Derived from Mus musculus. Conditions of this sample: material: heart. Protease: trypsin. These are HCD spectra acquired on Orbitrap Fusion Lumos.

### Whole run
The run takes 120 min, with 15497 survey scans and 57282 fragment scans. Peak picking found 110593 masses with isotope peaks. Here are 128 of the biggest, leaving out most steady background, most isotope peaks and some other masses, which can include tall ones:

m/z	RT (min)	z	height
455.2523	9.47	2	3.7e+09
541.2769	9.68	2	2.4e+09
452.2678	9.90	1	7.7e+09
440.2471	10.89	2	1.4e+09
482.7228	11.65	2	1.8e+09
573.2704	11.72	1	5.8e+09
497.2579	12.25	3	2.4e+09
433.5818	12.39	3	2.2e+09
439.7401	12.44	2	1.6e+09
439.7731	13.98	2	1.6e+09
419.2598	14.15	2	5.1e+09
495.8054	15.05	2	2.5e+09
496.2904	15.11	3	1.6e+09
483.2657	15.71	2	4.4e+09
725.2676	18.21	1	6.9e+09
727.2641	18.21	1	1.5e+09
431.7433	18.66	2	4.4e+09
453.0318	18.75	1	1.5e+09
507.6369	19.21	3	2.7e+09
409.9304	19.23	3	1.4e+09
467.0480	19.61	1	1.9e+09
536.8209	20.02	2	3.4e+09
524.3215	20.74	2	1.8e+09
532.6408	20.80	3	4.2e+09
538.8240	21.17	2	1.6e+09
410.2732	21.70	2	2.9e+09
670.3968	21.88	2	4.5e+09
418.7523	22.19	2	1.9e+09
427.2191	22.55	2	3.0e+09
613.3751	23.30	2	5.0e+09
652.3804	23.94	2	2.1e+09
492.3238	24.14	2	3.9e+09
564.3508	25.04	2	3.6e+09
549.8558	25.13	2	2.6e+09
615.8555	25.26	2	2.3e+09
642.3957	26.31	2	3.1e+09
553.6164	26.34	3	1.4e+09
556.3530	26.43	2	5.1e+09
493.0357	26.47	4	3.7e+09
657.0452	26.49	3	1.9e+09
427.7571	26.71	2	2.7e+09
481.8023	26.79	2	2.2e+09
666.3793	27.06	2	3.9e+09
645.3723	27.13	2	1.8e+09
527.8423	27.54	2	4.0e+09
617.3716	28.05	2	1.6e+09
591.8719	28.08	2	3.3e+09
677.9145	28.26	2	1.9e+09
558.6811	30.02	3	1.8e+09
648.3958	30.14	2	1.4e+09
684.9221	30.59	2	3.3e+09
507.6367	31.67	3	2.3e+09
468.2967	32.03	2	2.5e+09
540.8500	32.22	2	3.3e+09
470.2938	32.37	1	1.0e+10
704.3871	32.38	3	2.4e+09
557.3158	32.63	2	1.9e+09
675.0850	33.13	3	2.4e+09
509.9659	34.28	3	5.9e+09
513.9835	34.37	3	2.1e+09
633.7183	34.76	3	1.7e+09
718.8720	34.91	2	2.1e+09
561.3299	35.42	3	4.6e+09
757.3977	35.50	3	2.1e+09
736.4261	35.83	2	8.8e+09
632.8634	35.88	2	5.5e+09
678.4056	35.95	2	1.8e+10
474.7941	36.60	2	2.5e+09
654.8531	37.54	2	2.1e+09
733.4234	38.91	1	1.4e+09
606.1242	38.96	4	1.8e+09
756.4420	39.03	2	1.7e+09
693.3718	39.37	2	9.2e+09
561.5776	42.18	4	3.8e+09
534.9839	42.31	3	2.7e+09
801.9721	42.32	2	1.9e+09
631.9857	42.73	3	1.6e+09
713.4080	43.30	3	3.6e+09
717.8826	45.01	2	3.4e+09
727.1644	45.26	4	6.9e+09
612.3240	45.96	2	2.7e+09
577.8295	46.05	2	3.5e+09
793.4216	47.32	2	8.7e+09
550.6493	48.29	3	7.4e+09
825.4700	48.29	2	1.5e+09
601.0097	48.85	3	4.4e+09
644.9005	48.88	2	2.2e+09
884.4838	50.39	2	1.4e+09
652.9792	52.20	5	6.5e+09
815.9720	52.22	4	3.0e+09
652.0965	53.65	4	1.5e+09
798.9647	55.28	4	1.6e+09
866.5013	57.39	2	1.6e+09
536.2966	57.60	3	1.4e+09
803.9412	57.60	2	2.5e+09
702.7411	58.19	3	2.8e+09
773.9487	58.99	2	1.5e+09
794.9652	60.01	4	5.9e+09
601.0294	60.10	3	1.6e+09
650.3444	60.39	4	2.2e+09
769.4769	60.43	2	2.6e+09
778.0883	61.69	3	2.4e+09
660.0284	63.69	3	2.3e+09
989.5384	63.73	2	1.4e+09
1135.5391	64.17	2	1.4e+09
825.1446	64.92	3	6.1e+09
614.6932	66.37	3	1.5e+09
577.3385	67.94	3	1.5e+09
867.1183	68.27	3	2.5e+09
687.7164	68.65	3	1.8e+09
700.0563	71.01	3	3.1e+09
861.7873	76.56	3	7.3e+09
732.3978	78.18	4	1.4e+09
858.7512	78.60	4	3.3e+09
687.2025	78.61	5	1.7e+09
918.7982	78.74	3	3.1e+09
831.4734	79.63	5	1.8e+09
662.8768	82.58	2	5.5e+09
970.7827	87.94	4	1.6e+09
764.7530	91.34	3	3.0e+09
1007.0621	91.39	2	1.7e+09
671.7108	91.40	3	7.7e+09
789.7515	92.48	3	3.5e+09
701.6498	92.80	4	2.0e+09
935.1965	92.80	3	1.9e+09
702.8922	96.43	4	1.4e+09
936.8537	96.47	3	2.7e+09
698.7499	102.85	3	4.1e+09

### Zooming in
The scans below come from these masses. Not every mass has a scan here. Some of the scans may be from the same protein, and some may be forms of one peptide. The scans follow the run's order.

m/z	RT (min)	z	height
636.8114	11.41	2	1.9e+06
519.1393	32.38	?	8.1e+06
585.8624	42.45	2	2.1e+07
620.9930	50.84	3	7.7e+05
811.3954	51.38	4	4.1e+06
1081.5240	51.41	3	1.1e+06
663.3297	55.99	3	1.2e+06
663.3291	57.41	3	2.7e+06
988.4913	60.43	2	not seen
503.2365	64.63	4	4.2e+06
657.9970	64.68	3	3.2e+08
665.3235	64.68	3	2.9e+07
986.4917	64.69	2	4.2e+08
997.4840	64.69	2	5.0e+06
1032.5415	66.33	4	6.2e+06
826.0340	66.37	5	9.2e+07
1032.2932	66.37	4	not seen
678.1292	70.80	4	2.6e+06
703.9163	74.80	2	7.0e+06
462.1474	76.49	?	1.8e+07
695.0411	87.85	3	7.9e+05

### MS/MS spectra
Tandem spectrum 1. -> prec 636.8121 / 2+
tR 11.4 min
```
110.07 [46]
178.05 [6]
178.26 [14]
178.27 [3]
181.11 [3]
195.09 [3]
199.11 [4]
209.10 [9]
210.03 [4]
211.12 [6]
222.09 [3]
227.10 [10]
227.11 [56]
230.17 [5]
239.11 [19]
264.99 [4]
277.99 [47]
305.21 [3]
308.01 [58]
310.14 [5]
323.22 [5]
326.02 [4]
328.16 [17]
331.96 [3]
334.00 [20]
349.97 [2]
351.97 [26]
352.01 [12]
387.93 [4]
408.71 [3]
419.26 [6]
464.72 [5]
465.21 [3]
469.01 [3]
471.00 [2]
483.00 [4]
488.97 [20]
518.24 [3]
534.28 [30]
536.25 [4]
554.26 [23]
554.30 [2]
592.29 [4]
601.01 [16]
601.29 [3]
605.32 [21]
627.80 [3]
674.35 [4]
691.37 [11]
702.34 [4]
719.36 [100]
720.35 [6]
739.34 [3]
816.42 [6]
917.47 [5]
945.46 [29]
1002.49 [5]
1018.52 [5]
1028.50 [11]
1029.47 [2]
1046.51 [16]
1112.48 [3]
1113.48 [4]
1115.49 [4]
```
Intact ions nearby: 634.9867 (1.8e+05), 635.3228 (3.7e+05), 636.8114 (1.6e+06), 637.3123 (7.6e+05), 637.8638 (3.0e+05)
Putative peptide: [+304.2071]-NDANPETHA
ID confidence: 99%
Source protein: Aconitate hydratase, mitochondrial (Aco2, Q99KI0)
Peak assignments:
```
110.07 [46] imm(H)
178.05 [6] unknown
178.26 [14] unknown
178.27 [3] unknown
181.11 [3] unknown
195.09 [3] unknown
199.11 [4] int PE-CO
209.10 [9] y2-H2O
210.03 [4] unknown
211.12 [6] int TH-CO
222.09 [3] unknown
227.10 [10] int PE
227.11 [56] y2
230.17 [5] unknown
239.11 [19] int TH
264.99 [4] unknown
277.99 [47] unknown
305.21 [3] intact tag
308.01 [58] unknown
310.14 [5] unknown
323.22 [5] unknown
326.02 [4] unknown
328.16 [17] y3
331.96 [3] unknown
334.00 [20] unknown
349.97 [2] unknown
351.97 [26] unknown
352.01 [12] unknown
387.93 [4] unknown
408.71 [3] unknown
419.26 [6] b1
464.72 [5] unknown
465.21 [3] int PETH
469.01 [3] unknown
471.00 [2] unknown
483.00 [4] unknown
488.97 [20] unknown
518.24 [3] unknown
534.28 [30] b2
536.25 [4] y5-H2O
554.26 [23] y5
554.30 [2] unknown
592.29 [4] b8++
601.01 [16] unknown
601.29 [3] unknown
605.32 [21] b3
627.80 [3] precursor-H2O++
674.35 [4] unknown
691.37 [11] a4
702.34 [4] b4-NH3
719.36 [100] b4
720.35 [6] unknown
739.34 [3] y7
816.42 [6] b5
917.47 [5] a6
945.46 [29] b6
1002.49 [5] unknown
1018.52 [5] a7
1028.50 [11] b7-H2O
1029.47 [2] b7-NH3
1046.51 [16] b7
1112.48 [3] unknown
1113.48 [4] unknown
1115.49 [4] unknown
```

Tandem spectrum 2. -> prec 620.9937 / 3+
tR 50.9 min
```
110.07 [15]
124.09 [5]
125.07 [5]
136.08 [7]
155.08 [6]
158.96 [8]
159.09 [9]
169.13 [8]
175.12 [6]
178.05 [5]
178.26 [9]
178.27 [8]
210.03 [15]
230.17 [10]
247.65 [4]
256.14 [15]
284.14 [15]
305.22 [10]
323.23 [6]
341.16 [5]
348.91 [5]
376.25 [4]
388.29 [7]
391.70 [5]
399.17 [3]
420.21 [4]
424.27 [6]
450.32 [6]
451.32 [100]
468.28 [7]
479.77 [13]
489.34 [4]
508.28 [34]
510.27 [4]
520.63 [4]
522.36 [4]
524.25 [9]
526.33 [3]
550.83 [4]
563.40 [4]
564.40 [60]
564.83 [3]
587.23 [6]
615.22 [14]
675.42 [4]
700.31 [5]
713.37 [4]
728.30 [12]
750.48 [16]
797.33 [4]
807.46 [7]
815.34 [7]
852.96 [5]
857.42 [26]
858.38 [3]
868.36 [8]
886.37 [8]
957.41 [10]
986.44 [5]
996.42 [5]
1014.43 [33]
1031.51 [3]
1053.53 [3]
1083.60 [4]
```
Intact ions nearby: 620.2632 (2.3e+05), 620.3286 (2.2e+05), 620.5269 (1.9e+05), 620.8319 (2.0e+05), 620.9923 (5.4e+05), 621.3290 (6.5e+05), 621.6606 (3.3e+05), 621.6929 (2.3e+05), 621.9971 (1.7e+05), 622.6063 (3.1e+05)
Putative peptide: C[+57.0215]TTDHISAAGPWLK[+304.2071]
ID confidence: 99%
Source protein: Aconitate hydratase, mitochondrial (Aco2, Q99KI0)
Peak assignments:
```
110.07 [15] imm(H)
124.09 [5] unknown
125.07 [5] unknown
136.08 [7] unknown
155.08 [6] int GP
158.96 [8] unknown
159.09 [9] imm(W)
169.13 [8] unknown
175.12 [6] unknown
178.05 [5] unknown
178.26 [9] unknown
178.27 [8] unknown
210.03 [15] unknown
230.17 [10] unknown
247.65 [4] unknown
256.14 [15] int PW-CO
284.14 [15] int PW
305.22 [10] intact tag
323.23 [6] unknown
341.16 [5] int GPW
348.91 [5] unknown
376.25 [4] unknown
388.29 [7] unknown
391.70 [5] unknown
399.17 [3] b7-H2O++
420.21 [4] unknown
424.27 [6] y4++
450.32 [6] unknown
451.32 [100] y1
468.28 [7] unknown
479.77 [13] unknown
489.34 [4] unknown
508.28 [34] unknown
510.27 [4] unknown
520.63 [4] unknown
522.36 [4] unknown
524.25 [9] unknown
526.33 [3] unknown
550.83 [4] unknown
563.40 [4] unknown
564.40 [60] y2
564.83 [3] unknown
587.23 [6] a5
615.22 [14] b5
675.42 [4] unknown
700.31 [5] a6
713.37 [4] unknown
728.30 [12] b6
750.48 [16] y3
797.33 [4] b7-H2O
807.46 [7] unknown
815.34 [7] b7
852.96 [5] unknown
857.42 [26] unknown
858.38 [3] a8
868.36 [8] b8-H2O
886.37 [8] b8
957.41 [10] b9
986.44 [5] a10
996.42 [5] b10-H2O
1014.43 [33] b10
1031.51 [3] unknown
1053.53 [3] unknown
1083.60 [4] unknown
```

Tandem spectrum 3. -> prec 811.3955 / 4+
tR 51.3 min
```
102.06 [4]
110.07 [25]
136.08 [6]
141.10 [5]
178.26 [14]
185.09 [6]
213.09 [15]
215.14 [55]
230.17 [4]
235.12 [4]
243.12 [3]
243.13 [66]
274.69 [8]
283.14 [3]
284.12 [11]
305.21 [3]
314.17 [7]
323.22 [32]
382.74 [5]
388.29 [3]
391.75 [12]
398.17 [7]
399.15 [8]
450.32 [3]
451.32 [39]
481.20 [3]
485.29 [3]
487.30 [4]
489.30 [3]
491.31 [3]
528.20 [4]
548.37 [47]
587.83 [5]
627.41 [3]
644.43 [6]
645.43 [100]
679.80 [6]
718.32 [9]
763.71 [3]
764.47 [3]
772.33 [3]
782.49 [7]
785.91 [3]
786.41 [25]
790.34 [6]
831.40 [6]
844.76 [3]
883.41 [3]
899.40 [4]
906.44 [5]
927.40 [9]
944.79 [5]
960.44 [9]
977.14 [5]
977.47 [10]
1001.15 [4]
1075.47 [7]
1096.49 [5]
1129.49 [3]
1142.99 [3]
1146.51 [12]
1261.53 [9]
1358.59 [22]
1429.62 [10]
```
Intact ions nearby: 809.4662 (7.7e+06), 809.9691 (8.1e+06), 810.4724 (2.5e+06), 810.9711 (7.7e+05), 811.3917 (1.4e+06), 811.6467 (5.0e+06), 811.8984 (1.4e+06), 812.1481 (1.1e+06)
Putative peptide: LEAPDADELPRSDFDPGQDTYQHPPK[+304.2071]
ID confidence: 90%
Source protein: Aconitate hydratase, mitochondrial (Aco2, Q99KI0)
Peak assignments:
```
102.06 [4] imm(E)
110.07 [25] imm(H)
136.08 [6] imm(Y)
141.10 [5] unknown
178.26 [14] unknown
185.09 [6] int PD-CO
213.09 [15] int PD
215.14 [55] a2
230.17 [4] unknown
235.12 [4] int HP
243.12 [3] unknown
243.13 [66] b2
274.69 [8] y2++
283.14 [3] int PGQ
284.12 [11] int APD
305.21 [3] intact tag
314.17 [7] b3
323.22 [32] y3++
382.74 [5] unknown
388.29 [3] unknown
391.75 [12] y4++
398.17 [7] int DPGQ
399.15 [8] int PDAD
450.32 [3] unknown
451.32 [39] y1
481.20 [3] unknown
485.29 [3] unknown
487.30 [4] unknown
489.30 [3] unknown
491.31 [3] unknown
528.20 [4] int PDADE
548.37 [47] y2
587.83 [5] y7++
627.41 [3] y3-H2O
644.43 [6] unknown
645.43 [100] y3
679.80 [6] unknown
718.32 [9] int PRSDFD
763.71 [3] y17+++
764.47 [3] y4-H2O
772.33 [3] unknown
782.49 [7] y4
785.91 [3] unknown
786.41 [25] y11++
790.34 [6] unknown
831.40 [6] unknown
844.76 [3] unknown
883.41 [3] unknown
899.40 [4] unknown
906.44 [5] y21+++
927.40 [9] unknown
944.79 [5] y22+++
960.44 [9] unknown
977.14 [5] y23+++
977.47 [10] y23+++ 13C
1001.15 [4] unknown
1075.47 [7] unknown
1096.49 [5] unknown
1129.49 [3] unknown
1142.99 [3] unknown
1146.51 [12] unknown
1261.53 [9] unknown
1358.59 [22] unknown
1429.62 [10] unknown
```

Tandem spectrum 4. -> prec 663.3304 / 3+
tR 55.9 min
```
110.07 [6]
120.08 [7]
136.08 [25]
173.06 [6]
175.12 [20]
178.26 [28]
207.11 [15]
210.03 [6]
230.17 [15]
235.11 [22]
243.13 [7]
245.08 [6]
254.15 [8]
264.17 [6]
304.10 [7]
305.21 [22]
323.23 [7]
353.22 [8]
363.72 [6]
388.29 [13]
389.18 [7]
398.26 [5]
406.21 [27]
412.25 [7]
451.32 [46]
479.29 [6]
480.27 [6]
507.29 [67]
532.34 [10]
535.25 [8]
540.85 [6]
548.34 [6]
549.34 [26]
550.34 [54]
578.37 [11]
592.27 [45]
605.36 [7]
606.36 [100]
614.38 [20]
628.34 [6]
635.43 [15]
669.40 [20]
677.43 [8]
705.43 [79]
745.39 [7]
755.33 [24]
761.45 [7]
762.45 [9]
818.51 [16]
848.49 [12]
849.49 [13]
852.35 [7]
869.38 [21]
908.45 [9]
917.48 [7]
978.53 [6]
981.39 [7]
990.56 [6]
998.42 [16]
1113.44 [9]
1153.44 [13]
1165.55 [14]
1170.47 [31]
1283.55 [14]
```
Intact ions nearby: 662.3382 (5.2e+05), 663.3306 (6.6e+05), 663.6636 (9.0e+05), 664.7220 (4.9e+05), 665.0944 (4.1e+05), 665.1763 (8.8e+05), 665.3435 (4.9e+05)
Putative peptide: [+304.2071]-W[+15.9949]VVIGDENYGEGSSR
ID confidence: 90%
Source protein: Aconitate hydratase, mitochondrial (Aco2, Q99KI0)
Peak assignments:
```
110.07 [6] unknown
120.08 [7] unknown
136.08 [25] imm(Y)
173.06 [6] int GD
175.12 [20] y1
178.26 [28] unknown
207.11 [15] unknown
210.03 [6] unknown
230.17 [15] unknown
235.11 [22] unknown
243.13 [7] unknown
245.08 [6] int DE
254.15 [8] unknown
264.17 [6] unknown
304.10 [7] unknown
305.21 [22] intact tag
323.23 [7] unknown
353.22 [8] unknown
363.72 [6] unknown
388.29 [13] unknown
389.18 [7] unknown
398.26 [5] unknown
406.21 [27] y4
412.25 [7] unknown
451.32 [46] unknown
479.29 [6] a1
480.27 [6] unknown
507.29 [67] b1
532.34 [10] unknown
535.25 [8] y5
540.85 [6] unknown
548.34 [6] unknown
549.34 [26] unknown
550.34 [54] unknown
578.37 [11] a2
592.27 [45] y6
605.36 [7] unknown
606.36 [100] b2
614.38 [20] unknown
628.34 [6] unknown
635.43 [15] unknown
669.40 [20] unknown
677.43 [8] a3
705.43 [79] b3
745.39 [7] unknown
755.33 [24] y7
761.45 [7] unknown
762.45 [9] unknown
818.51 [16] b4
848.49 [12] unknown
849.49 [13] unknown
852.35 [7] y8-NH3
869.38 [21] y8
908.45 [9] unknown
917.48 [7] unknown
978.53 [6] unknown
981.39 [7] y9-NH3
990.56 [6] b6
998.42 [16] y9
1113.44 [9] y10
1153.44 [13] y11-NH3
1165.55 [14] unknown
1170.47 [31] y11
1283.55 [14] y12
```

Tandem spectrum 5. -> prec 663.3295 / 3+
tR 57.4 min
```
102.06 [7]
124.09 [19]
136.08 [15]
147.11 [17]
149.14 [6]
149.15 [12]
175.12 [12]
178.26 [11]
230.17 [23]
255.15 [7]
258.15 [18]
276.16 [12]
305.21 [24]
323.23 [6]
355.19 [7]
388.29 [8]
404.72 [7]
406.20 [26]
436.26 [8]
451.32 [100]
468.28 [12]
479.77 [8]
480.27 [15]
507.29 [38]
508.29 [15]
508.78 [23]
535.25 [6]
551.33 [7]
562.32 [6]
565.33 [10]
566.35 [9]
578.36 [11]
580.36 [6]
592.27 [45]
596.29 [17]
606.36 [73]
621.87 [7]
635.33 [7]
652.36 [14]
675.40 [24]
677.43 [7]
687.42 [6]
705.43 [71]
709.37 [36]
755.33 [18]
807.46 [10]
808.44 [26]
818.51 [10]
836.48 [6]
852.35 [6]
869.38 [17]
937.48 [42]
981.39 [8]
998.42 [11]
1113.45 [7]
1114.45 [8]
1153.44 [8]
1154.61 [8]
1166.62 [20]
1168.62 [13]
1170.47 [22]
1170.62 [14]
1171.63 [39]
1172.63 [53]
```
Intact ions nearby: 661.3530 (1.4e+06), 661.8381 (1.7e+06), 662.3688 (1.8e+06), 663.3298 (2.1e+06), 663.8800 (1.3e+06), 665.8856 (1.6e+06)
Same precursor as scan 4, but 2 min later. Recurring here: scan 4's y4, y5, y6, y7, y8, y9, y10 and y11.
Putative peptide: [+304.2071]-W[+15.9949]VVIGDENYGEGSSR
ID confidence: 90%
Source protein: Aconitate hydratase, mitochondrial (Aco2, Q99KI0)
Peak assignments:
```
102.06 [7] imm(E)
124.09 [19] unknown
136.08 [15] imm(Y)
147.11 [17] unknown
149.14 [6] unknown
149.15 [12] unknown
175.12 [12] y1
178.26 [11] unknown
230.17 [23] unknown
255.15 [7] unknown
258.15 [18] unknown
276.16 [12] unknown
305.21 [24] intact tag
323.23 [6] unknown
355.19 [7] unknown
388.29 [8] unknown
404.72 [7] unknown
406.20 [26] y4
436.26 [8] unknown
451.32 [100] unknown
468.28 [12] unknown
479.77 [8] unknown
480.27 [15] unknown
507.29 [38] b1
508.29 [15] unknown
508.78 [23] unknown
535.25 [6] y5
551.33 [7] unknown
562.32 [6] unknown
565.33 [10] unknown
566.35 [9] unknown
578.36 [11] a2
580.36 [6] unknown
592.27 [45] y6
596.29 [17] unknown
606.36 [73] b2
621.87 [7] unknown
635.33 [7] unknown
652.36 [14] unknown
675.40 [24] unknown
677.43 [7] a3
687.42 [6] b3-H2O
705.43 [71] b3
709.37 [36] unknown
755.33 [18] y7
807.46 [10] unknown
808.44 [26] unknown
818.51 [10] b4
836.48 [6] unknown
852.35 [6] y8-NH3
869.38 [17] y8
937.48 [42] unknown
981.39 [8] y9-NH3
998.42 [11] y9
1113.45 [7] y10
1114.45 [8] y10 13C
1153.44 [8] y11-NH3
1154.61 [8] unknown
1166.62 [20] unknown
1168.62 [13] unknown
1170.47 [22] y11
1170.62 [14] unknown
1171.63 [39] unknown
1172.63 [53] unknown
```

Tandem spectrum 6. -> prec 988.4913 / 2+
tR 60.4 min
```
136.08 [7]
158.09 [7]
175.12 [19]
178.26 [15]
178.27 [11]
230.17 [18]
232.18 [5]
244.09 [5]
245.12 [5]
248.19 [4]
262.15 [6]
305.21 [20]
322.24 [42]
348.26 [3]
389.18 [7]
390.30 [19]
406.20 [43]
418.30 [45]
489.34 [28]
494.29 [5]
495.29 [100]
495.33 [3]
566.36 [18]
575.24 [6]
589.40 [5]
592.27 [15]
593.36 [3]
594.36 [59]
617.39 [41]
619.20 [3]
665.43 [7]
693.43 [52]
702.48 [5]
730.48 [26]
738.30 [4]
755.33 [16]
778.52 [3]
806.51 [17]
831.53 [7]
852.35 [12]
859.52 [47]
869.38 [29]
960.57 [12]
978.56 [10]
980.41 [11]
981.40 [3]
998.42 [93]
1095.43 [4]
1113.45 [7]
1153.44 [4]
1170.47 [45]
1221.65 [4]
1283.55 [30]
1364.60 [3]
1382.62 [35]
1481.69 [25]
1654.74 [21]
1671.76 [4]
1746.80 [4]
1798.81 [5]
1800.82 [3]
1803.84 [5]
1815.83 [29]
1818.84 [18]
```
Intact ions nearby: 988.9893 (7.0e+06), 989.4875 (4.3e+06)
Against scan 5, this peptide measures about 12.00 Da lighter. Recurring here: scan 5's y1, y4, y6, y7, y8, y9, y10 and y11. Moved by the same mass: scan 5's b1 to 495.29, b2 to 594.36, b3 to 693.43, b4 to 806.51.
Putative peptide: [+304.2071]-W[+3.9949]VVIGDENYGEGSSR
ID confidence: 90%
Source protein: Aconitate hydratase, mitochondrial (Aco2, Q99KI0)
Peak assignments:
```
136.08 [7] imm(Y)
158.09 [7] y1-NH3
175.12 [19] y1
178.26 [15] unknown
178.27 [11] unknown
230.17 [18] unknown
232.18 [5] unknown
244.09 [5] int EN
245.12 [5] y2-NH3
248.19 [4] unknown
262.15 [6] y2
305.21 [20] intact tag
322.24 [42] unknown
348.26 [3] unknown
389.18 [7] y4-NH3
390.30 [19] unknown
406.20 [43] y4
418.30 [45] unknown
489.34 [28] unknown
494.29 [5] unknown
495.29 [100] b1
495.33 [3] unknown
566.36 [18] a2
575.24 [6] y6-NH3
589.40 [5] unknown
592.27 [15] y6
593.36 [3] unknown
594.36 [59] b2
617.39 [41] unknown
619.20 [3] unknown
665.43 [7] a3
693.43 [52] b3
702.48 [5] unknown
730.48 [26] unknown
738.30 [4] y7-NH3
755.33 [16] y7
778.52 [3] a4
806.51 [17] b4
831.53 [7] unknown
852.35 [12] y8-NH3
859.52 [47] unknown
869.38 [29] y8
960.57 [12] unknown
978.56 [10] b6
980.41 [11] y9-H2O
981.40 [3] y9-NH3
998.42 [93] y9
1095.43 [4] y10-H2O
1113.45 [7] y10
1153.44 [4] y11-NH3
1170.47 [45] y11
1221.65 [4] b8
1283.55 [30] y12
1364.60 [3] y13-H2O
1382.62 [35] y13
1481.69 [25] y14
1654.74 [21] unknown
1671.76 [4] unknown
1746.80 [4] unknown
1798.81 [5] unknown
1800.82 [3] unknown
1803.84 [5] unknown
1815.83 [29] unknown
1818.84 [18] unknown
```

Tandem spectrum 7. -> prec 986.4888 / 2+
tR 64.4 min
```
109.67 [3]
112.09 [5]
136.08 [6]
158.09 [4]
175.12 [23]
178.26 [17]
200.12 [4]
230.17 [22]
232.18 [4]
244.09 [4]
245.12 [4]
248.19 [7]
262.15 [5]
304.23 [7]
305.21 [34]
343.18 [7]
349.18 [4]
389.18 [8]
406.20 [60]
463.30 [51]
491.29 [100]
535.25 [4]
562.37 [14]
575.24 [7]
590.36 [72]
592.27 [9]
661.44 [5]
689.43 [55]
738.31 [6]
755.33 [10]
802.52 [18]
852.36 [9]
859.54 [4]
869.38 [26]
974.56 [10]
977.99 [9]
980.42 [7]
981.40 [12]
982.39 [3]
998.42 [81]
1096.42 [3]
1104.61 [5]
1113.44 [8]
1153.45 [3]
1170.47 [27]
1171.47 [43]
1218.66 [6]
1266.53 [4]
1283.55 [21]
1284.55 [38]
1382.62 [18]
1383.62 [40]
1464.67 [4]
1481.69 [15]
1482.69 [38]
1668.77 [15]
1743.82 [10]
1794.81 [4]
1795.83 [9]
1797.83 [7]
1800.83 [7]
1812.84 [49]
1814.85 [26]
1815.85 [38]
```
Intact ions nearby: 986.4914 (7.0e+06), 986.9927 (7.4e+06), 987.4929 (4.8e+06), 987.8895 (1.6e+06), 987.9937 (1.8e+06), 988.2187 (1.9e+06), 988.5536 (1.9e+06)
Compared with scan 6, this peptide measures about 4.01 Da lighter. Recurring here: that scan's y7, y8, y9, y10, y11, y12, y13 and y14. Shifted by that mass: scan 6's b1 to 491.29, b2 to 590.36, b3 to 689.43, b4 to 802.52, b6 to 974.56.
Putative peptide: [+304.2071]-WVVIGDENYGEGSSR
ID confidence: 99%
Source protein: Aconitate hydratase, mitochondrial (Aco2, Q99KI0)
Peak assignments:
```
109.67 [3] unknown
112.09 [5] imm(R-NH3)
136.08 [6] imm(Y)
158.09 [4] y1-NH3
175.12 [23] y1
178.26 [17] unknown
200.12 [4] unknown
230.17 [22] unknown
232.18 [4] unknown
244.09 [4] int EN
245.12 [4] y2-NH3
248.19 [7] unknown
262.15 [5] y2
304.23 [7] unknown
305.21 [34] intact tag
343.18 [7] unknown
349.18 [4] y3
389.18 [8] y4-NH3
406.20 [60] y4
463.30 [51] a1
491.29 [100] b1
535.25 [4] y5
562.37 [14] a2
575.24 [7] y6-NH3
590.36 [72] b2
592.27 [9] y6
661.44 [5] a3
689.43 [55] b3
738.31 [6] y7-NH3
755.33 [10] y7
802.52 [18] b4
852.36 [9] y8-NH3
859.54 [4] b5
869.38 [26] y8
974.56 [10] b6
977.99 [9] unknown
980.42 [7] y9-H2O
981.40 [12] unknown
982.39 [3] unknown
998.42 [81] y9
1096.42 [3] y10-NH3
1104.61 [5] unknown
1113.44 [8] y10
1153.45 [3] y11-NH3
1170.47 [27] y11
1171.47 [43] unknown
1218.66 [6] unknown
1266.53 [4] y12-NH3
1283.55 [21] y12
1284.55 [38] unknown
1382.62 [18] y13
1383.62 [40] unknown
1464.67 [4] y14-NH3
1481.69 [15] y14
1482.69 [38] unknown
1668.77 [15] unknown
1743.82 [10] unknown
1794.81 [4] unknown
1795.83 [9] unknown
1797.83 [7] unknown
1800.83 [7] unknown
1812.84 [49] unknown
1814.85 [26] unknown
1815.85 [38] unknown
```

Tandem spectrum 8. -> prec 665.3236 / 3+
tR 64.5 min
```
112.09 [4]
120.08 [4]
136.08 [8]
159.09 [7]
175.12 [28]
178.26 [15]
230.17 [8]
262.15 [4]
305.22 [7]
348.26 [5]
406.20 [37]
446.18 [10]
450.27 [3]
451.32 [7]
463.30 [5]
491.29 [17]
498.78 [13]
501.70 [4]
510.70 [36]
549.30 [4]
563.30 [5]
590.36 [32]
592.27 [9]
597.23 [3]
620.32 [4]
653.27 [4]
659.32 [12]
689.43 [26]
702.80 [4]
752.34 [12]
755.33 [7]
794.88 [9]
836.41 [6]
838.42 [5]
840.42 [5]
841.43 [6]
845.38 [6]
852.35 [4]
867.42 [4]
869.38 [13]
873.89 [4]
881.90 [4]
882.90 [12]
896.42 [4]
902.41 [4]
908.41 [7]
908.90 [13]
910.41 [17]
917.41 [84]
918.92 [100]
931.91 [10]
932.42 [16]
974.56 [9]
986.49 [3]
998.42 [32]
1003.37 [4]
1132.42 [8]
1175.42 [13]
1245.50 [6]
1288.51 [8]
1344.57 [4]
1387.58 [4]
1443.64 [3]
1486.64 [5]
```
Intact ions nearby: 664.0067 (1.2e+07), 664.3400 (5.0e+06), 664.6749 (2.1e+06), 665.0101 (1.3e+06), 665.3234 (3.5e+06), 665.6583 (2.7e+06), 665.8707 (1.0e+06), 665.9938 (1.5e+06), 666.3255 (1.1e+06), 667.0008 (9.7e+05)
Against scan 7, this peptide measures about 21.99 Da heavier. Shared peaks include that scan's b3, y1, y2, y4, y6, y7, y8 and y9.
Putative peptide: [+304.2071]-WVVIGDENYGEGSSR, carrying a sodium ion in place of a proton (+21.982 Da) at an undetermined site
ID confidence: 90%
Source protein: Aconitate hydratase, mitochondrial (Aco2, Q99KI0)
Peak assignments:
```
112.09 [4] imm(R-NH3)
120.08 [4] unknown
136.08 [8] imm(Y)
159.09 [7] imm(W)
175.12 [28] y1
178.26 [15] unknown
230.17 [8] unknown
262.15 [4] y2
305.22 [7] intact tag
348.26 [5] unknown
406.20 [37] y4
446.18 [10] unknown
450.27 [3] unknown
451.32 [7] unknown
463.30 [5] a1
491.29 [17] b1
498.78 [13] unknown
501.70 [4] unknown
510.70 [36] unknown
549.30 [4] unknown
563.30 [5] unknown
590.36 [32] b2
592.27 [9] y6
597.23 [3] unknown
620.32 [4] unknown
653.27 [4] y12++
659.32 [12] precursor-H2O+++
689.43 [26] b3
702.80 [4] y13++
752.34 [12] y14++
755.33 [7] y7
794.88 [9] unknown
836.41 [6] unknown
838.42 [5] unknown
840.42 [5] unknown
841.43 [6] unknown
845.38 [6] unknown
852.35 [4] y8-NH3
867.42 [4] unknown
869.38 [13] y8
873.89 [4] unknown
881.90 [4] unknown
882.90 [12] unknown
896.42 [4] unknown
902.41 [4] unknown
908.41 [7] unknown
908.90 [13] unknown
910.41 [17] unknown
917.41 [84] unknown
918.92 [100] unknown
931.91 [10] unknown
932.42 [16] unknown
974.56 [9] unknown
986.49 [3] unknown
998.42 [32] y9
1003.37 [4] unknown
1132.42 [8] unknown
1175.42 [13] y11-NH3
1245.50 [6] unknown
1288.51 [8] y12-NH3
1344.57 [4] unknown
1387.58 [4] y13-NH3
1443.64 [3] unknown
1486.64 [5] y14-NH3
```

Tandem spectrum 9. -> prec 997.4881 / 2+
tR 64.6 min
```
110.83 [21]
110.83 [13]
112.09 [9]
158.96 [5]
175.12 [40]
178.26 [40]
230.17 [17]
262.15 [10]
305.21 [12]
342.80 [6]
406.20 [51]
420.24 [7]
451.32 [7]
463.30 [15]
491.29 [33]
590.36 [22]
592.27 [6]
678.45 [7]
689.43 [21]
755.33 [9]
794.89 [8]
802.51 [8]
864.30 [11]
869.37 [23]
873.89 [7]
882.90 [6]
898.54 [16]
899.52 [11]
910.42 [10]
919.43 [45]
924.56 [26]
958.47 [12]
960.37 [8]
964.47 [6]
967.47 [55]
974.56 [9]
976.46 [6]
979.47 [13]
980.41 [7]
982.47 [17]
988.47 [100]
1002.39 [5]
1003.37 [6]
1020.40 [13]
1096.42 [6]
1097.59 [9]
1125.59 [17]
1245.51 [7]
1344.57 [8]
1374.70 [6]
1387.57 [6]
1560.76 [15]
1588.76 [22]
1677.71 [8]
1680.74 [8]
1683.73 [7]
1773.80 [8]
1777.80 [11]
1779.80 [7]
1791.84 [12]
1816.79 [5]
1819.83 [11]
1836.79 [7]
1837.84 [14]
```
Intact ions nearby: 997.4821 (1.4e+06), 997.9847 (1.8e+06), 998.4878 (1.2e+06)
Same neutral mass as scan 8, in a different charge state and at about the same time. A modification may sit on another residue here, which would move the fragments between the two sites. The peaks in common include scan 8's b2, b3, y1, y2, y4, y6, y7 and y8.
Putative peptide: [+304.2071]-WVVIGDENYGEGSSR + a sodium ion in place of a proton (+21.982 Da) (site open)
ID confidence: 90%
Source protein: Aconitate hydratase, mitochondrial (Aco2, Q99KI0)
Peak assignments:
```
110.83 [21] unknown
110.83 [13] unknown
112.09 [9] imm(R-NH3)
158.96 [5] unknown
175.12 [40] y1
178.26 [40] unknown
230.17 [17] unknown
262.15 [10] y2
305.21 [12] intact tag
342.80 [6] unknown
406.20 [51] y4
420.24 [7] unknown
451.32 [7] unknown
463.30 [15] a1
491.29 [33] b1
590.36 [22] b2
592.27 [6] y6
678.45 [7] unknown
689.43 [21] b3
755.33 [9] y7
794.89 [8] unknown
802.51 [8] b4
864.30 [11] unknown
869.37 [23] y8
873.89 [7] unknown
882.90 [6] unknown
898.54 [16] unknown
899.52 [11] unknown
910.42 [10] unknown
919.43 [45] unknown
924.56 [26] unknown
958.47 [12] unknown
960.37 [8] unknown
964.47 [6] unknown
967.47 [55] unknown
974.56 [9] b6
976.46 [6] unknown
979.47 [13] unknown
980.41 [7] unknown
982.47 [17] unknown
988.47 [100] precursor-H2O++
1002.39 [5] y9-H2O
1003.37 [6] y9-NH3
1020.40 [13] y9
1096.42 [6] unknown
1097.59 [9] a7
1125.59 [17] b7
1245.51 [7] unknown
1344.57 [8] unknown
1374.70 [6] unknown
1387.57 [6] y13-NH3
1560.76 [15] a11
1588.76 [22] b11
1677.71 [8] unknown
1680.74 [8] unknown
1683.73 [7] unknown
1773.80 [8] unknown
1777.80 [11] unknown
1779.80 [7] unknown
1791.84 [12] a14
1816.79 [5] unknown
1819.83 [11] b14
1836.79 [7] unknown
1837.84 [14] unknown
```

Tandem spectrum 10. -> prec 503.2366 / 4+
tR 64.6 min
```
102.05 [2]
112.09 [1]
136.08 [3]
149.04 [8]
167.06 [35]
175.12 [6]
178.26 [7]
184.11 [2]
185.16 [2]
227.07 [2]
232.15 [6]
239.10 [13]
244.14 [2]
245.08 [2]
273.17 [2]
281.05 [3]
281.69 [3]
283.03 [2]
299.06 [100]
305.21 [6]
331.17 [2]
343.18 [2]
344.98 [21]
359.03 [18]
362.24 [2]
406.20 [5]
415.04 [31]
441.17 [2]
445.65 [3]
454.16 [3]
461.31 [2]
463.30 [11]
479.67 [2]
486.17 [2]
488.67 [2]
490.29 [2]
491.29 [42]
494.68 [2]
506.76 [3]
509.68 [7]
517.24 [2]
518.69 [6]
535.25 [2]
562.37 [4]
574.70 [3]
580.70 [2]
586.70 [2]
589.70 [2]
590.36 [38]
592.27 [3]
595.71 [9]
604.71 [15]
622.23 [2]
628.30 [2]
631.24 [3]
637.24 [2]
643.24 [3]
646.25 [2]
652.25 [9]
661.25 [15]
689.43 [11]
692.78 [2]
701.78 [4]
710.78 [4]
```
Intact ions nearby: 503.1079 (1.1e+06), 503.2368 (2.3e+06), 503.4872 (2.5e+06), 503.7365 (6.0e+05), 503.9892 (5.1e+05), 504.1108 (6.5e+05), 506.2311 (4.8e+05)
Compared with scan 7, the neutral mass is about 37.95 Da heavier. Shared peaks include scan 7's b1, b2, b3, y1, y4, y5 and y6.
Putative peptide: [+304.2071]-WVVIGDENYGEGSSR with a calcium ion in place of two protons (+37.947 Da) (unlocalised)
ID confidence: 90%
Source protein: Aconitate hydratase, mitochondrial (Aco2, Q99KI0)
Peak assignments:
```
102.05 [2] imm(E)
112.09 [1] imm(R-NH3)
136.08 [3] imm(Y)
149.04 [8] unknown
167.06 [35] unknown
175.12 [6] y1
178.26 [7] unknown
184.11 [2] unknown
185.16 [2] unknown
227.07 [2] unknown
232.15 [6] unknown
239.10 [13] unknown
244.14 [2] y2-H2O
245.08 [2] unknown
273.17 [2] unknown
281.05 [3] unknown
281.69 [3] unknown
283.03 [2] unknown
299.06 [100] unknown
305.21 [6] intact tag
331.17 [2] y3-H2O
343.18 [2] unknown
344.98 [21] unknown
359.03 [18] unknown
362.24 [2] unknown
406.20 [5] y4
415.04 [31] unknown
441.17 [2] unknown
445.65 [3] unknown
454.16 [3] unknown
461.31 [2] unknown
463.30 [11] a1
479.67 [2] unknown
486.17 [2] unknown
488.67 [2] unknown
490.29 [2] unknown
491.29 [42] b1
494.68 [2] unknown
506.76 [3] unknown
509.68 [7] y9-H2O++
517.24 [2] y5-H2O
518.69 [6] y9++
535.25 [2] y5
562.37 [4] a2
574.70 [3] unknown
580.70 [2] unknown
586.70 [2] unknown
589.70 [2] unknown
590.36 [38] b2
592.27 [3] y6
595.71 [9] y11-H2O++
604.71 [15] y11++
622.23 [2] unknown
628.30 [2] unknown
631.24 [3] unknown
637.24 [2] unknown
643.24 [3] unknown
646.25 [2] unknown
652.25 [9] y12-H2O++
661.25 [15] y12++
689.43 [11] b3
692.78 [2] unknown
701.78 [4] y13-H2O++
710.78 [4] y13++
```

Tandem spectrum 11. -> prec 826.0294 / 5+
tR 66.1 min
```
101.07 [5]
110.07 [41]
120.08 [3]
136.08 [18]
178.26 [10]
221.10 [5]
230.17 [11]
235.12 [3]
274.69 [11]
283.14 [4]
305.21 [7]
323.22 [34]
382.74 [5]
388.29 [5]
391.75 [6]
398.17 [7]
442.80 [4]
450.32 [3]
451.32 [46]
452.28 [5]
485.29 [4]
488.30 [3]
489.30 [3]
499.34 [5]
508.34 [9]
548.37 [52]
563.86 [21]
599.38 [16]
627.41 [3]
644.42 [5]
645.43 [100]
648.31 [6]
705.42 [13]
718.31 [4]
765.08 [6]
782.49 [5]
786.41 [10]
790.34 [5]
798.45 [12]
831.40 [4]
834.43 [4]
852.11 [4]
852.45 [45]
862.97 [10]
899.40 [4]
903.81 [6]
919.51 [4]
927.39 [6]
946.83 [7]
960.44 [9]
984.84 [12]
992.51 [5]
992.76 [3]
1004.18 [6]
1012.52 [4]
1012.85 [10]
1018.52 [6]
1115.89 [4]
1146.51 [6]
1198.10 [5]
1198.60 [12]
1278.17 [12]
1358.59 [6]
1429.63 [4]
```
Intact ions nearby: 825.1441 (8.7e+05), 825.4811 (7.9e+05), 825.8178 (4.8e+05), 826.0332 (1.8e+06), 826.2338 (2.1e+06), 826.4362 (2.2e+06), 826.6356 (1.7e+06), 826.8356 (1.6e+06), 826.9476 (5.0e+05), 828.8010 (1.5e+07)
Compared with scan 3, the neutral mass is about 883.56 Da heavier. Recurring here: scan 3's y1, y2, y2++, y3, y3++, y4, y4++ and y11++.
Putative peptide: [+304.2071]-FK[+304.2071]LEAPDADELPRSDFDPGQDTYQHPPK[+304.2071]
ID confidence: 90%
Source protein: Aconitate hydratase, mitochondrial (Aco2, Q99KI0)
Peak assignments:
```
101.07 [5] imm(Q)
110.07 [41] imm(H)
120.08 [3] imm(F)
136.08 [18] imm(Y)
178.26 [10] unknown
221.10 [5] unknown
230.17 [11] unknown
235.12 [3] int HP
274.69 [11] y2++
283.14 [4] int PGQ
305.21 [7] intact tag
323.22 [34] y3++
382.74 [5] unknown
388.29 [5] unknown
391.75 [6] y4++
398.17 [7] int DPGQ
442.80 [4] b2++
450.32 [3] unknown
451.32 [46] y1
452.28 [5] b1
485.29 [4] unknown
488.30 [3] unknown
489.30 [3] unknown
499.34 [5] b3++
508.34 [9] unknown
548.37 [52] y2
563.86 [21] b4++
599.38 [16] b5++
627.41 [3] y3-H2O
644.42 [5] unknown
645.43 [100] y3
648.31 [6] unknown
705.42 [13] b7++
718.31 [4] int PRSDFD
765.08 [6] b15+++
782.49 [5] y4
786.41 [10] y11++
790.34 [5] unknown
798.45 [12] b9++
831.40 [4] unknown
834.43 [4] unknown
852.11 [4] unknown
852.45 [45] b17+++
862.97 [10] b10++
899.40 [4] unknown
903.81 [6] b19+++
919.51 [4] b11++
927.39 [6] unknown
946.83 [7] unknown
960.44 [9] unknown
984.84 [12] b21+++
992.51 [5] unknown
992.76 [3] unknown
1004.18 [6] unknown
1012.52 [4] unknown
1012.85 [10] unknown
1018.52 [6] b22+++
1115.89 [4] unknown
1146.51 [6] unknown
1198.10 [5] unknown
1198.60 [12] unknown
1278.17 [12] b17++
1358.59 [6] unknown
1429.63 [4] unknown
```

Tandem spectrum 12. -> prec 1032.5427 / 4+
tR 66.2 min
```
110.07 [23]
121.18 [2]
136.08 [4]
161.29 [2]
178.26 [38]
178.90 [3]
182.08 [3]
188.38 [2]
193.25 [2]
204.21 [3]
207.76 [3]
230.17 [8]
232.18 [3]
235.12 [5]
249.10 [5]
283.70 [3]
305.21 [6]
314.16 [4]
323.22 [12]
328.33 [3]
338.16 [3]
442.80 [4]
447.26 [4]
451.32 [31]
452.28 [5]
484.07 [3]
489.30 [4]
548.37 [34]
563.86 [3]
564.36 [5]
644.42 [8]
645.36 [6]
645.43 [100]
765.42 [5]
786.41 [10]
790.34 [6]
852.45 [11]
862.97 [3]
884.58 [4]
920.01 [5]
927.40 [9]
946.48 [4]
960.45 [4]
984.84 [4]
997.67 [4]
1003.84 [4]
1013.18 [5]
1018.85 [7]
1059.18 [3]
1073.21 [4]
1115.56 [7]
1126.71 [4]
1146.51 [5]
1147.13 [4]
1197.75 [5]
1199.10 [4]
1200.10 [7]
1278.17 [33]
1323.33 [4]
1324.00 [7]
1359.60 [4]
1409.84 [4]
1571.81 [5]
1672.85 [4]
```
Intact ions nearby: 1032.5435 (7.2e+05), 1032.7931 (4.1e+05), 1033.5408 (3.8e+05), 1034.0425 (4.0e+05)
Putative peptide: [+304.2071]-FK[+304.2071]LEAPDADELPRSDFDPGQDTYQHPPK[+304.2071] isolated at M+1
ID confidence: 99%
Source protein: Aconitate hydratase, mitochondrial (Aco2, Q99KI0)
Peak assignments:
```
110.07 [23] imm(H)
121.18 [2] unknown
136.08 [4] imm(Y)
161.29 [2] unknown
178.26 [38] unknown
178.90 [3] unknown
182.08 [3] unknown
188.38 [2] unknown
193.25 [2] unknown
204.21 [3] unknown
207.76 [3] unknown
230.17 [8] unknown
232.18 [3] unknown
235.12 [5] int HP
249.10 [5] unknown
283.70 [3] unknown
305.21 [6] intact tag
314.16 [4] unknown
323.22 [12] y3++
328.33 [3] unknown
338.16 [3] unknown
442.80 [4] b2++
447.26 [4] y5-NH3++
451.32 [31] y1
452.28 [5] b1
484.07 [3] unknown
489.30 [4] unknown
548.37 [34] y2
563.86 [3] b4++
564.36 [5] b4++ 13C
644.42 [8] unknown
645.36 [6] unknown
645.43 [100] y3
765.42 [5] unknown
786.41 [10] y11++
790.34 [6] unknown
852.45 [11] b17+++
862.97 [3] b10++
884.58 [4] b2
920.01 [5] unknown
927.40 [9] unknown
946.48 [4] b20+++
960.45 [4] unknown
984.84 [4] b21+++
997.67 [4] b3
1003.84 [4] unknown
1013.18 [5] unknown
1018.85 [7] unknown
1059.18 [3] unknown
1073.21 [4] unknown
1115.56 [7] b24+++
1126.71 [4] b4
1146.51 [5] unknown
1147.13 [4] b15++
1197.75 [5] b5
1199.10 [4] unknown
1200.10 [7] unknown
1278.17 [33] b17++
1323.33 [4] unknown
1324.00 [7] unknown
1359.60 [4] unknown
1409.84 [4] b7
1571.81 [5] y11
1672.85 [4] b24++
```

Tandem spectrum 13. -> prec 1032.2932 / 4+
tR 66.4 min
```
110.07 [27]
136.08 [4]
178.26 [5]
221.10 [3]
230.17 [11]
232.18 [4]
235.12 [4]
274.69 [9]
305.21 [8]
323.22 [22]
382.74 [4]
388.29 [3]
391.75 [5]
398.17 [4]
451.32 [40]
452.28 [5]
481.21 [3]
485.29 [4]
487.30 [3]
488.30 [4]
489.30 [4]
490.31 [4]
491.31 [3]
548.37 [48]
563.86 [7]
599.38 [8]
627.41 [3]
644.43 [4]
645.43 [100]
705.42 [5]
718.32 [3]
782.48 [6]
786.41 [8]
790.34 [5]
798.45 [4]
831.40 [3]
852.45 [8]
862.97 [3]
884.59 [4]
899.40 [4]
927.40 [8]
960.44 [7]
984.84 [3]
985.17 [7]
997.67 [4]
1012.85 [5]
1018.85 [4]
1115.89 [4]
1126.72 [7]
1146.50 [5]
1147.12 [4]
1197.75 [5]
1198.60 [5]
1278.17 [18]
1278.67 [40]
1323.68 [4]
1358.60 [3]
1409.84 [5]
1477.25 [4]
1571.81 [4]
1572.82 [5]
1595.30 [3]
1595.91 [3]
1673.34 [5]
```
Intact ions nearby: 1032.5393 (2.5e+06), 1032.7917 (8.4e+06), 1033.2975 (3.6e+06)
Same neutral mass as scan 11, in a different charge state and at about the same time. The peaks in common include that scan's y1, y2, y2++, y3, y3++, y4, y4++ and y11++.
Putative peptide: [+304.2071]-FK[+304.2071]LEAPDADELPRSDFDPGQDTYQHPPK[+304.2071]
ID confidence: 99%
Source protein: Aconitate hydratase, mitochondrial (Aco2, Q99KI0)
Peak assignments:
```
110.07 [27] imm(H)
136.08 [4] imm(Y)
178.26 [5] unknown
221.10 [3] unknown
230.17 [11] unknown
232.18 [4] unknown
235.12 [4] int HP
274.69 [9] y2++
305.21 [8] intact tag
323.22 [22] y3++
382.74 [4] unknown
388.29 [3] unknown
391.75 [5] y4++
398.17 [4] int DPGQ
451.32 [40] y1
452.28 [5] b1
481.21 [3] unknown
485.29 [4] unknown
487.30 [3] unknown
488.30 [4] unknown
489.30 [4] unknown
490.31 [4] unknown
491.31 [3] unknown
548.37 [48] y2
563.86 [7] b4++
599.38 [8] b5++
627.41 [3] y3-H2O
644.43 [4] unknown
645.43 [100] y3
705.42 [5] b7++
718.32 [3] int PRSDFD
782.48 [6] y4
786.41 [8] y11++
790.34 [5] unknown
798.45 [4] b9++
831.40 [3] unknown
852.45 [8] b17+++
862.97 [3] b10++
884.59 [4] b2
899.40 [4] unknown
927.40 [8] unknown
960.44 [7] unknown
984.84 [3] b21+++
985.17 [7] b21+++ 13C
997.67 [4] b3
1012.85 [5] unknown
1018.85 [4] unknown
1115.89 [4] unknown
1126.72 [7] b4
1146.50 [5] unknown
1147.12 [4] b15++
1197.75 [5] b5
1198.60 [5] unknown
1278.17 [18] b17++
1278.67 [40] b17++ 13C
1323.68 [4] unknown
1358.60 [3] unknown
1409.84 [5] b7
1477.25 [4] unknown
1571.81 [4] y11
1572.82 [5] y11 13C
1595.30 [3] unknown
1595.91 [3] unknown
1673.34 [5] unknown
```

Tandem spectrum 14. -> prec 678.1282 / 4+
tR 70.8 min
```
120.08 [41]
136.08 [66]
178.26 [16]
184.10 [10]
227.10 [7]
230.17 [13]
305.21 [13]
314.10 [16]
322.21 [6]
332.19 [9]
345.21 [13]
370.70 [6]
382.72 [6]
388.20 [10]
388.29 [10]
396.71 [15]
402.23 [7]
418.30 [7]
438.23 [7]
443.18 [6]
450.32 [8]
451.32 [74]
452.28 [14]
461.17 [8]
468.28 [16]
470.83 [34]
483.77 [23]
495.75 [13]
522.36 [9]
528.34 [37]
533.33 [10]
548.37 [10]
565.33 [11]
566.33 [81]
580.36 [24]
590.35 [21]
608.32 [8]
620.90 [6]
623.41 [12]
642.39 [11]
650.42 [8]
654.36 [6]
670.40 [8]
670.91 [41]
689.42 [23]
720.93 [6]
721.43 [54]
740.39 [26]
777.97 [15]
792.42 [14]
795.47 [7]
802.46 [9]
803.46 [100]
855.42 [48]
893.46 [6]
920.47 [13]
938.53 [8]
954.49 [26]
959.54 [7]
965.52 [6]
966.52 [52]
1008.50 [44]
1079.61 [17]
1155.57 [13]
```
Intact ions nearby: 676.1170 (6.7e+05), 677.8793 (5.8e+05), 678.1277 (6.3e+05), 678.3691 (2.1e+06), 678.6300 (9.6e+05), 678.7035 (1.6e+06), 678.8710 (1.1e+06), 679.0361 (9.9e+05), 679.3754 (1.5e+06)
Putative peptide: [+304.2071]-FNPETDFLTGK[+100.0160]DGK[+304.2071]K[+304.2071]
ID confidence: 90%
Source protein: Aconitate hydratase, mitochondrial (Aco2, Q99KI0)
Peak assignments:
```
120.08 [41] imm(F)
136.08 [66] unknown
178.26 [16] unknown
184.10 [10] unknown
227.10 [7] unknown
230.17 [13] unknown
305.21 [13] intact tag
314.10 [16] unknown
322.21 [6] unknown
332.19 [9] unknown
345.21 [13] unknown
370.70 [6] unknown
382.72 [6] unknown
388.20 [10] unknown
388.29 [10] unknown
396.71 [15] unknown
402.23 [7] unknown
418.30 [7] unknown
438.23 [7] unknown
443.18 [6] int PETD
450.32 [8] unknown
451.32 [74] y1
452.28 [14] b1
461.17 [8] unknown
468.28 [16] unknown
470.83 [34] y3++
483.77 [23] unknown
495.75 [13] unknown
522.36 [9] unknown
528.34 [37] y4++
533.33 [10] unknown
548.37 [10] unknown
565.33 [11] unknown
566.33 [81] b2
580.36 [24] unknown
590.35 [21] unknown
608.32 [8] unknown
620.90 [6] unknown
623.41 [12] unknown
642.39 [11] y5++
650.42 [8] unknown
654.36 [6] unknown
670.40 [8] unknown
670.91 [41] y6++
689.42 [23] unknown
720.93 [6] unknown
721.43 [54] y7++
740.39 [26] unknown
777.97 [15] y8++
792.42 [14] b4
795.47 [7] unknown
802.46 [9] unknown
803.46 [100] unknown
855.42 [48] unknown
893.46 [6] b5
920.47 [13] unknown
938.53 [8] unknown
954.49 [26] unknown
959.54 [7] y11++
965.52 [6] unknown
966.52 [52] unknown
1008.50 [44] b6
1079.61 [17] unknown
1155.57 [13] b7
```

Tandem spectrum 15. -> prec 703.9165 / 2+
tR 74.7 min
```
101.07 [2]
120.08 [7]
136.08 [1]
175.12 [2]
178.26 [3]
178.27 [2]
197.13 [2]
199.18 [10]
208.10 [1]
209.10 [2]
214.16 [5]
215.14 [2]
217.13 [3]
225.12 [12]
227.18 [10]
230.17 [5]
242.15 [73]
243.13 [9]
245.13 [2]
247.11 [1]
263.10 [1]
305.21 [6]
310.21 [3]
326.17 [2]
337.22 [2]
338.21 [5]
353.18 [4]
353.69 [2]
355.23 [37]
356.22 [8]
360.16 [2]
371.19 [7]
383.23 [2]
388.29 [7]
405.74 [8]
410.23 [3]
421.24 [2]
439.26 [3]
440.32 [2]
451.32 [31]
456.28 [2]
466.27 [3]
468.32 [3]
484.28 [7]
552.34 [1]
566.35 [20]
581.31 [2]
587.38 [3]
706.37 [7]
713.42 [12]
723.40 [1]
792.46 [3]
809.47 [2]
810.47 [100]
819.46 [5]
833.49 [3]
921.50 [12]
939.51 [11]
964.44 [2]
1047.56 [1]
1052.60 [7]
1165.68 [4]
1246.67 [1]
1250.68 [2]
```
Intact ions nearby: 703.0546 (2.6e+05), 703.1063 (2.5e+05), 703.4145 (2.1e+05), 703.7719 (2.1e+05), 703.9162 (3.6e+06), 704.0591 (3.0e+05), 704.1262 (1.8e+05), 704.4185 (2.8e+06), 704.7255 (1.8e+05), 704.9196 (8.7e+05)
Putative peptide: LQLLEPFDK[+304.2071]
ID confidence: 99%
Source protein: Aconitate hydratase, mitochondrial (Aco2, Q99KI0)
Peak assignments:
```
101.07 [2] imm(Q)
120.08 [7] imm(F)
136.08 [1] unknown
175.12 [2] unknown
178.26 [3] unknown
178.27 [2] unknown
197.13 [2] unknown
199.18 [10] int LL-CO
208.10 [1] unknown
209.10 [2] unknown
214.16 [5] a2
215.14 [2] int LE-CO
217.13 [3] int PF-CO
225.12 [12] b2-NH3
227.18 [10] int LL
230.17 [5] unknown
242.15 [73] b2
243.13 [9] int LE
245.13 [2] int PF
247.11 [1] unknown
263.10 [1] int FD
305.21 [6] intact tag
310.21 [3] unknown
326.17 [2] unknown
337.22 [2] b3-H2O
338.21 [5] b3-NH3
353.18 [4] unknown
353.69 [2] unknown
355.23 [37] b3
356.22 [8] int LLE
360.16 [2] int PFD
371.19 [7] unknown
383.23 [2] unknown
388.29 [7] unknown
405.74 [8] y4++
410.23 [3] unknown
421.24 [2] unknown
439.26 [3] unknown
440.32 [2] a4
451.32 [31] y1
456.28 [2] unknown
466.27 [3] unknown
468.32 [3] b4
484.28 [7] int QLLE
552.34 [1] unknown
566.35 [20] y2
581.31 [2] unknown
587.38 [3] unknown
706.37 [7] unknown
713.42 [12] y3
723.40 [1] unknown
792.46 [3] y4-H2O
809.47 [2] unknown
810.47 [100] y4
819.46 [5] unknown
833.49 [3] unknown
921.50 [12] y5-H2O
939.51 [11] y5
964.44 [2] unknown
1047.56 [1] unknown
1052.60 [7] y6
1165.68 [4] y7
1246.67 [1] unknown
1250.68 [2] unknown
```

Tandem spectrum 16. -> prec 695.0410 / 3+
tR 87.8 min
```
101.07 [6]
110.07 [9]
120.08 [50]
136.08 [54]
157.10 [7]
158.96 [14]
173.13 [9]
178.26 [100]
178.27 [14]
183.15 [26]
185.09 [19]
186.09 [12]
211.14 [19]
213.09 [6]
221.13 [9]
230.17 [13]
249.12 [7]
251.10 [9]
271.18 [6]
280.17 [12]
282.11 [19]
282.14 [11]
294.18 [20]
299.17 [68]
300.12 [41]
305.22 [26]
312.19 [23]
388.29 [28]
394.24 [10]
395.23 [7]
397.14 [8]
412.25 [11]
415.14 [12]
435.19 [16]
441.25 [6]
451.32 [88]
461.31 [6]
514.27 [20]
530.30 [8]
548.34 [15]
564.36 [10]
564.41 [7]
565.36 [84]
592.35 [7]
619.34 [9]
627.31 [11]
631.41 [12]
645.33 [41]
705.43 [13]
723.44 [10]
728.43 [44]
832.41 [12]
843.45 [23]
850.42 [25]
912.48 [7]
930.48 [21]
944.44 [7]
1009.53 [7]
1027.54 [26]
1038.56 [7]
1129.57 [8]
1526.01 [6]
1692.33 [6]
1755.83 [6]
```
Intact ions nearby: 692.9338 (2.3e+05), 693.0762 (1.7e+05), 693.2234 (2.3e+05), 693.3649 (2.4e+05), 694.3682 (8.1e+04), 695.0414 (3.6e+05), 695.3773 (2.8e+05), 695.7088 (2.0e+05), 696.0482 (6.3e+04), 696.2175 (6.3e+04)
Putative peptide: QGLLPLTFADPSDYNK[+304.2071]
ID confidence: 99%
Source protein: Aconitate hydratase, mitochondrial (Aco2, Q99KI0)
Peak assignments:
```
101.07 [6] a1
110.07 [9] unknown
120.08 [50] imm(F)
136.08 [54] imm(Y)
157.10 [7] int PS-CO
158.96 [14] unknown
173.13 [9] unknown
178.26 [100] unknown
178.27 [14] unknown
183.15 [26] int LP-CO
185.09 [19] int PS
186.09 [12] b2
211.14 [19] int LP
213.09 [6] int DP
221.13 [9] int TF-CO
230.17 [13] unknown
249.12 [7] int TF
251.10 [9] unknown
271.18 [6] a3
280.17 [12] unknown
282.11 [19] int DPS-H2O
282.14 [11] b3-NH3
294.18 [20] int PLT-H2O
299.17 [68] b3
300.12 [41] int DPS
305.22 [26] intact tag
312.19 [23] int PLT
388.29 [28] unknown
394.24 [10] b4-H2O
395.23 [7] b4-NH3
397.14 [8] unknown
412.25 [11] b4
415.14 [12] int DPSD
435.19 [16] int TFAD
441.25 [6] unknown
451.32 [88] y1
461.31 [6] unknown
514.27 [20] y6++
530.30 [8] int PLTFA
548.34 [15] y2-NH3
564.36 [10] unknown
564.41 [7] unknown
565.36 [84] y2
592.35 [7] unknown
619.34 [9] unknown
627.31 [11] unknown
631.41 [12] unknown
645.33 [41] int PLTFAD
705.43 [13] b7-H2O
723.44 [10] b7
728.43 [44] y3
832.41 [12] unknown
843.45 [23] y4
850.42 [25] unknown
912.48 [7] y5-H2O
930.48 [21] y5
944.44 [7] unknown
1009.53 [7] y6-H2O
1027.54 [26] y6
1038.56 [7] b10-H2O
1129.57 [8] unknown
1526.01 [6] unknown
1692.33 [6] unknown
1755.83 [6] unknown
```

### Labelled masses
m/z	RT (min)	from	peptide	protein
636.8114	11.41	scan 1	[+304.2071]-NDANPETHA	Aco2
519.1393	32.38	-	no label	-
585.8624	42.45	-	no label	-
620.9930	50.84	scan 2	C[+57.0215]TTDHISAAGPWLK[+304.2071]	Aco2
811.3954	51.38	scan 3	LEAPDADELPRSDFDPGQDTYQHPPK[+304.2071]	Aco2
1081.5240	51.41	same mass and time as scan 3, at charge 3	LEAPDADELPRSDFDPGQDTYQHPPK[+304.2071]	Aco2
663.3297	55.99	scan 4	[+304.2071]-W[+15.9949]VVIGDENYGEGSSR	Aco2
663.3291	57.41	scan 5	[+304.2071]-W[+15.9949]VVIGDENYGEGSSR	Aco2
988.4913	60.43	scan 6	[+304.2071]-W[+3.9949]VVIGDENYGEGSSR	Aco2
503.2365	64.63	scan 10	[+304.2071]-WVVIGDENYGEGSSR + a calcium ion in place of two protons (+37.947 Da) (site open)	Aco2
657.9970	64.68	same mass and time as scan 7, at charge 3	[+304.2071]-WVVIGDENYGEGSSR	Aco2
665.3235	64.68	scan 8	[+304.2071]-WVVIGDENYGEGSSR plus a sodium ion in place of a proton (+21.982 Da), site not determined	Aco2
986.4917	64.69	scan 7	[+304.2071]-WVVIGDENYGEGSSR	Aco2
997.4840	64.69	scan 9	[+304.2071]-WVVIGDENYGEGSSR and a sodium ion in place of a proton (+21.982 Da), position not fixed by the fragments	Aco2
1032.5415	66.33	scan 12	[+304.2071]-FK[+304.2071]LEAPDADELPRSDFDPGQDTYQHPPK[+304.2071] isolated at M+1	Aco2
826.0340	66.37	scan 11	[+304.2071]-FK[+304.2071]LEAPDADELPRSDFDPGQDTYQHPPK[+304.2071]	Aco2
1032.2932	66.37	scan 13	[+304.2071]-FK[+304.2071]LEAPDADELPRSDFDPGQDTYQHPPK[+304.2071]	Aco2
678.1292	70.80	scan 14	[+304.2071]-FNPETDFLTGK[+100.0160]DGK[+304.2071]K[+304.2071]	Aco2
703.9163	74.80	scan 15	LQLLEPFDK[+304.2071]	Aco2
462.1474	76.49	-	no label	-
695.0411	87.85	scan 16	QGLLPLTFADPSDYNK[+304.2071]	Aco2

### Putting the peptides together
- Scans 1, 2, 3, 4, 5, 6, 7, 8, 9, 10, 11, 12, 13, 14, 15 and 16: 8 peptides of Aconitate hydratase, mitochondrial (Aco2, Q99KI0). These scans cover residues 480-488, 507-549, 565-573, 592-605, 657-671 and 702-717 of its 780 residues.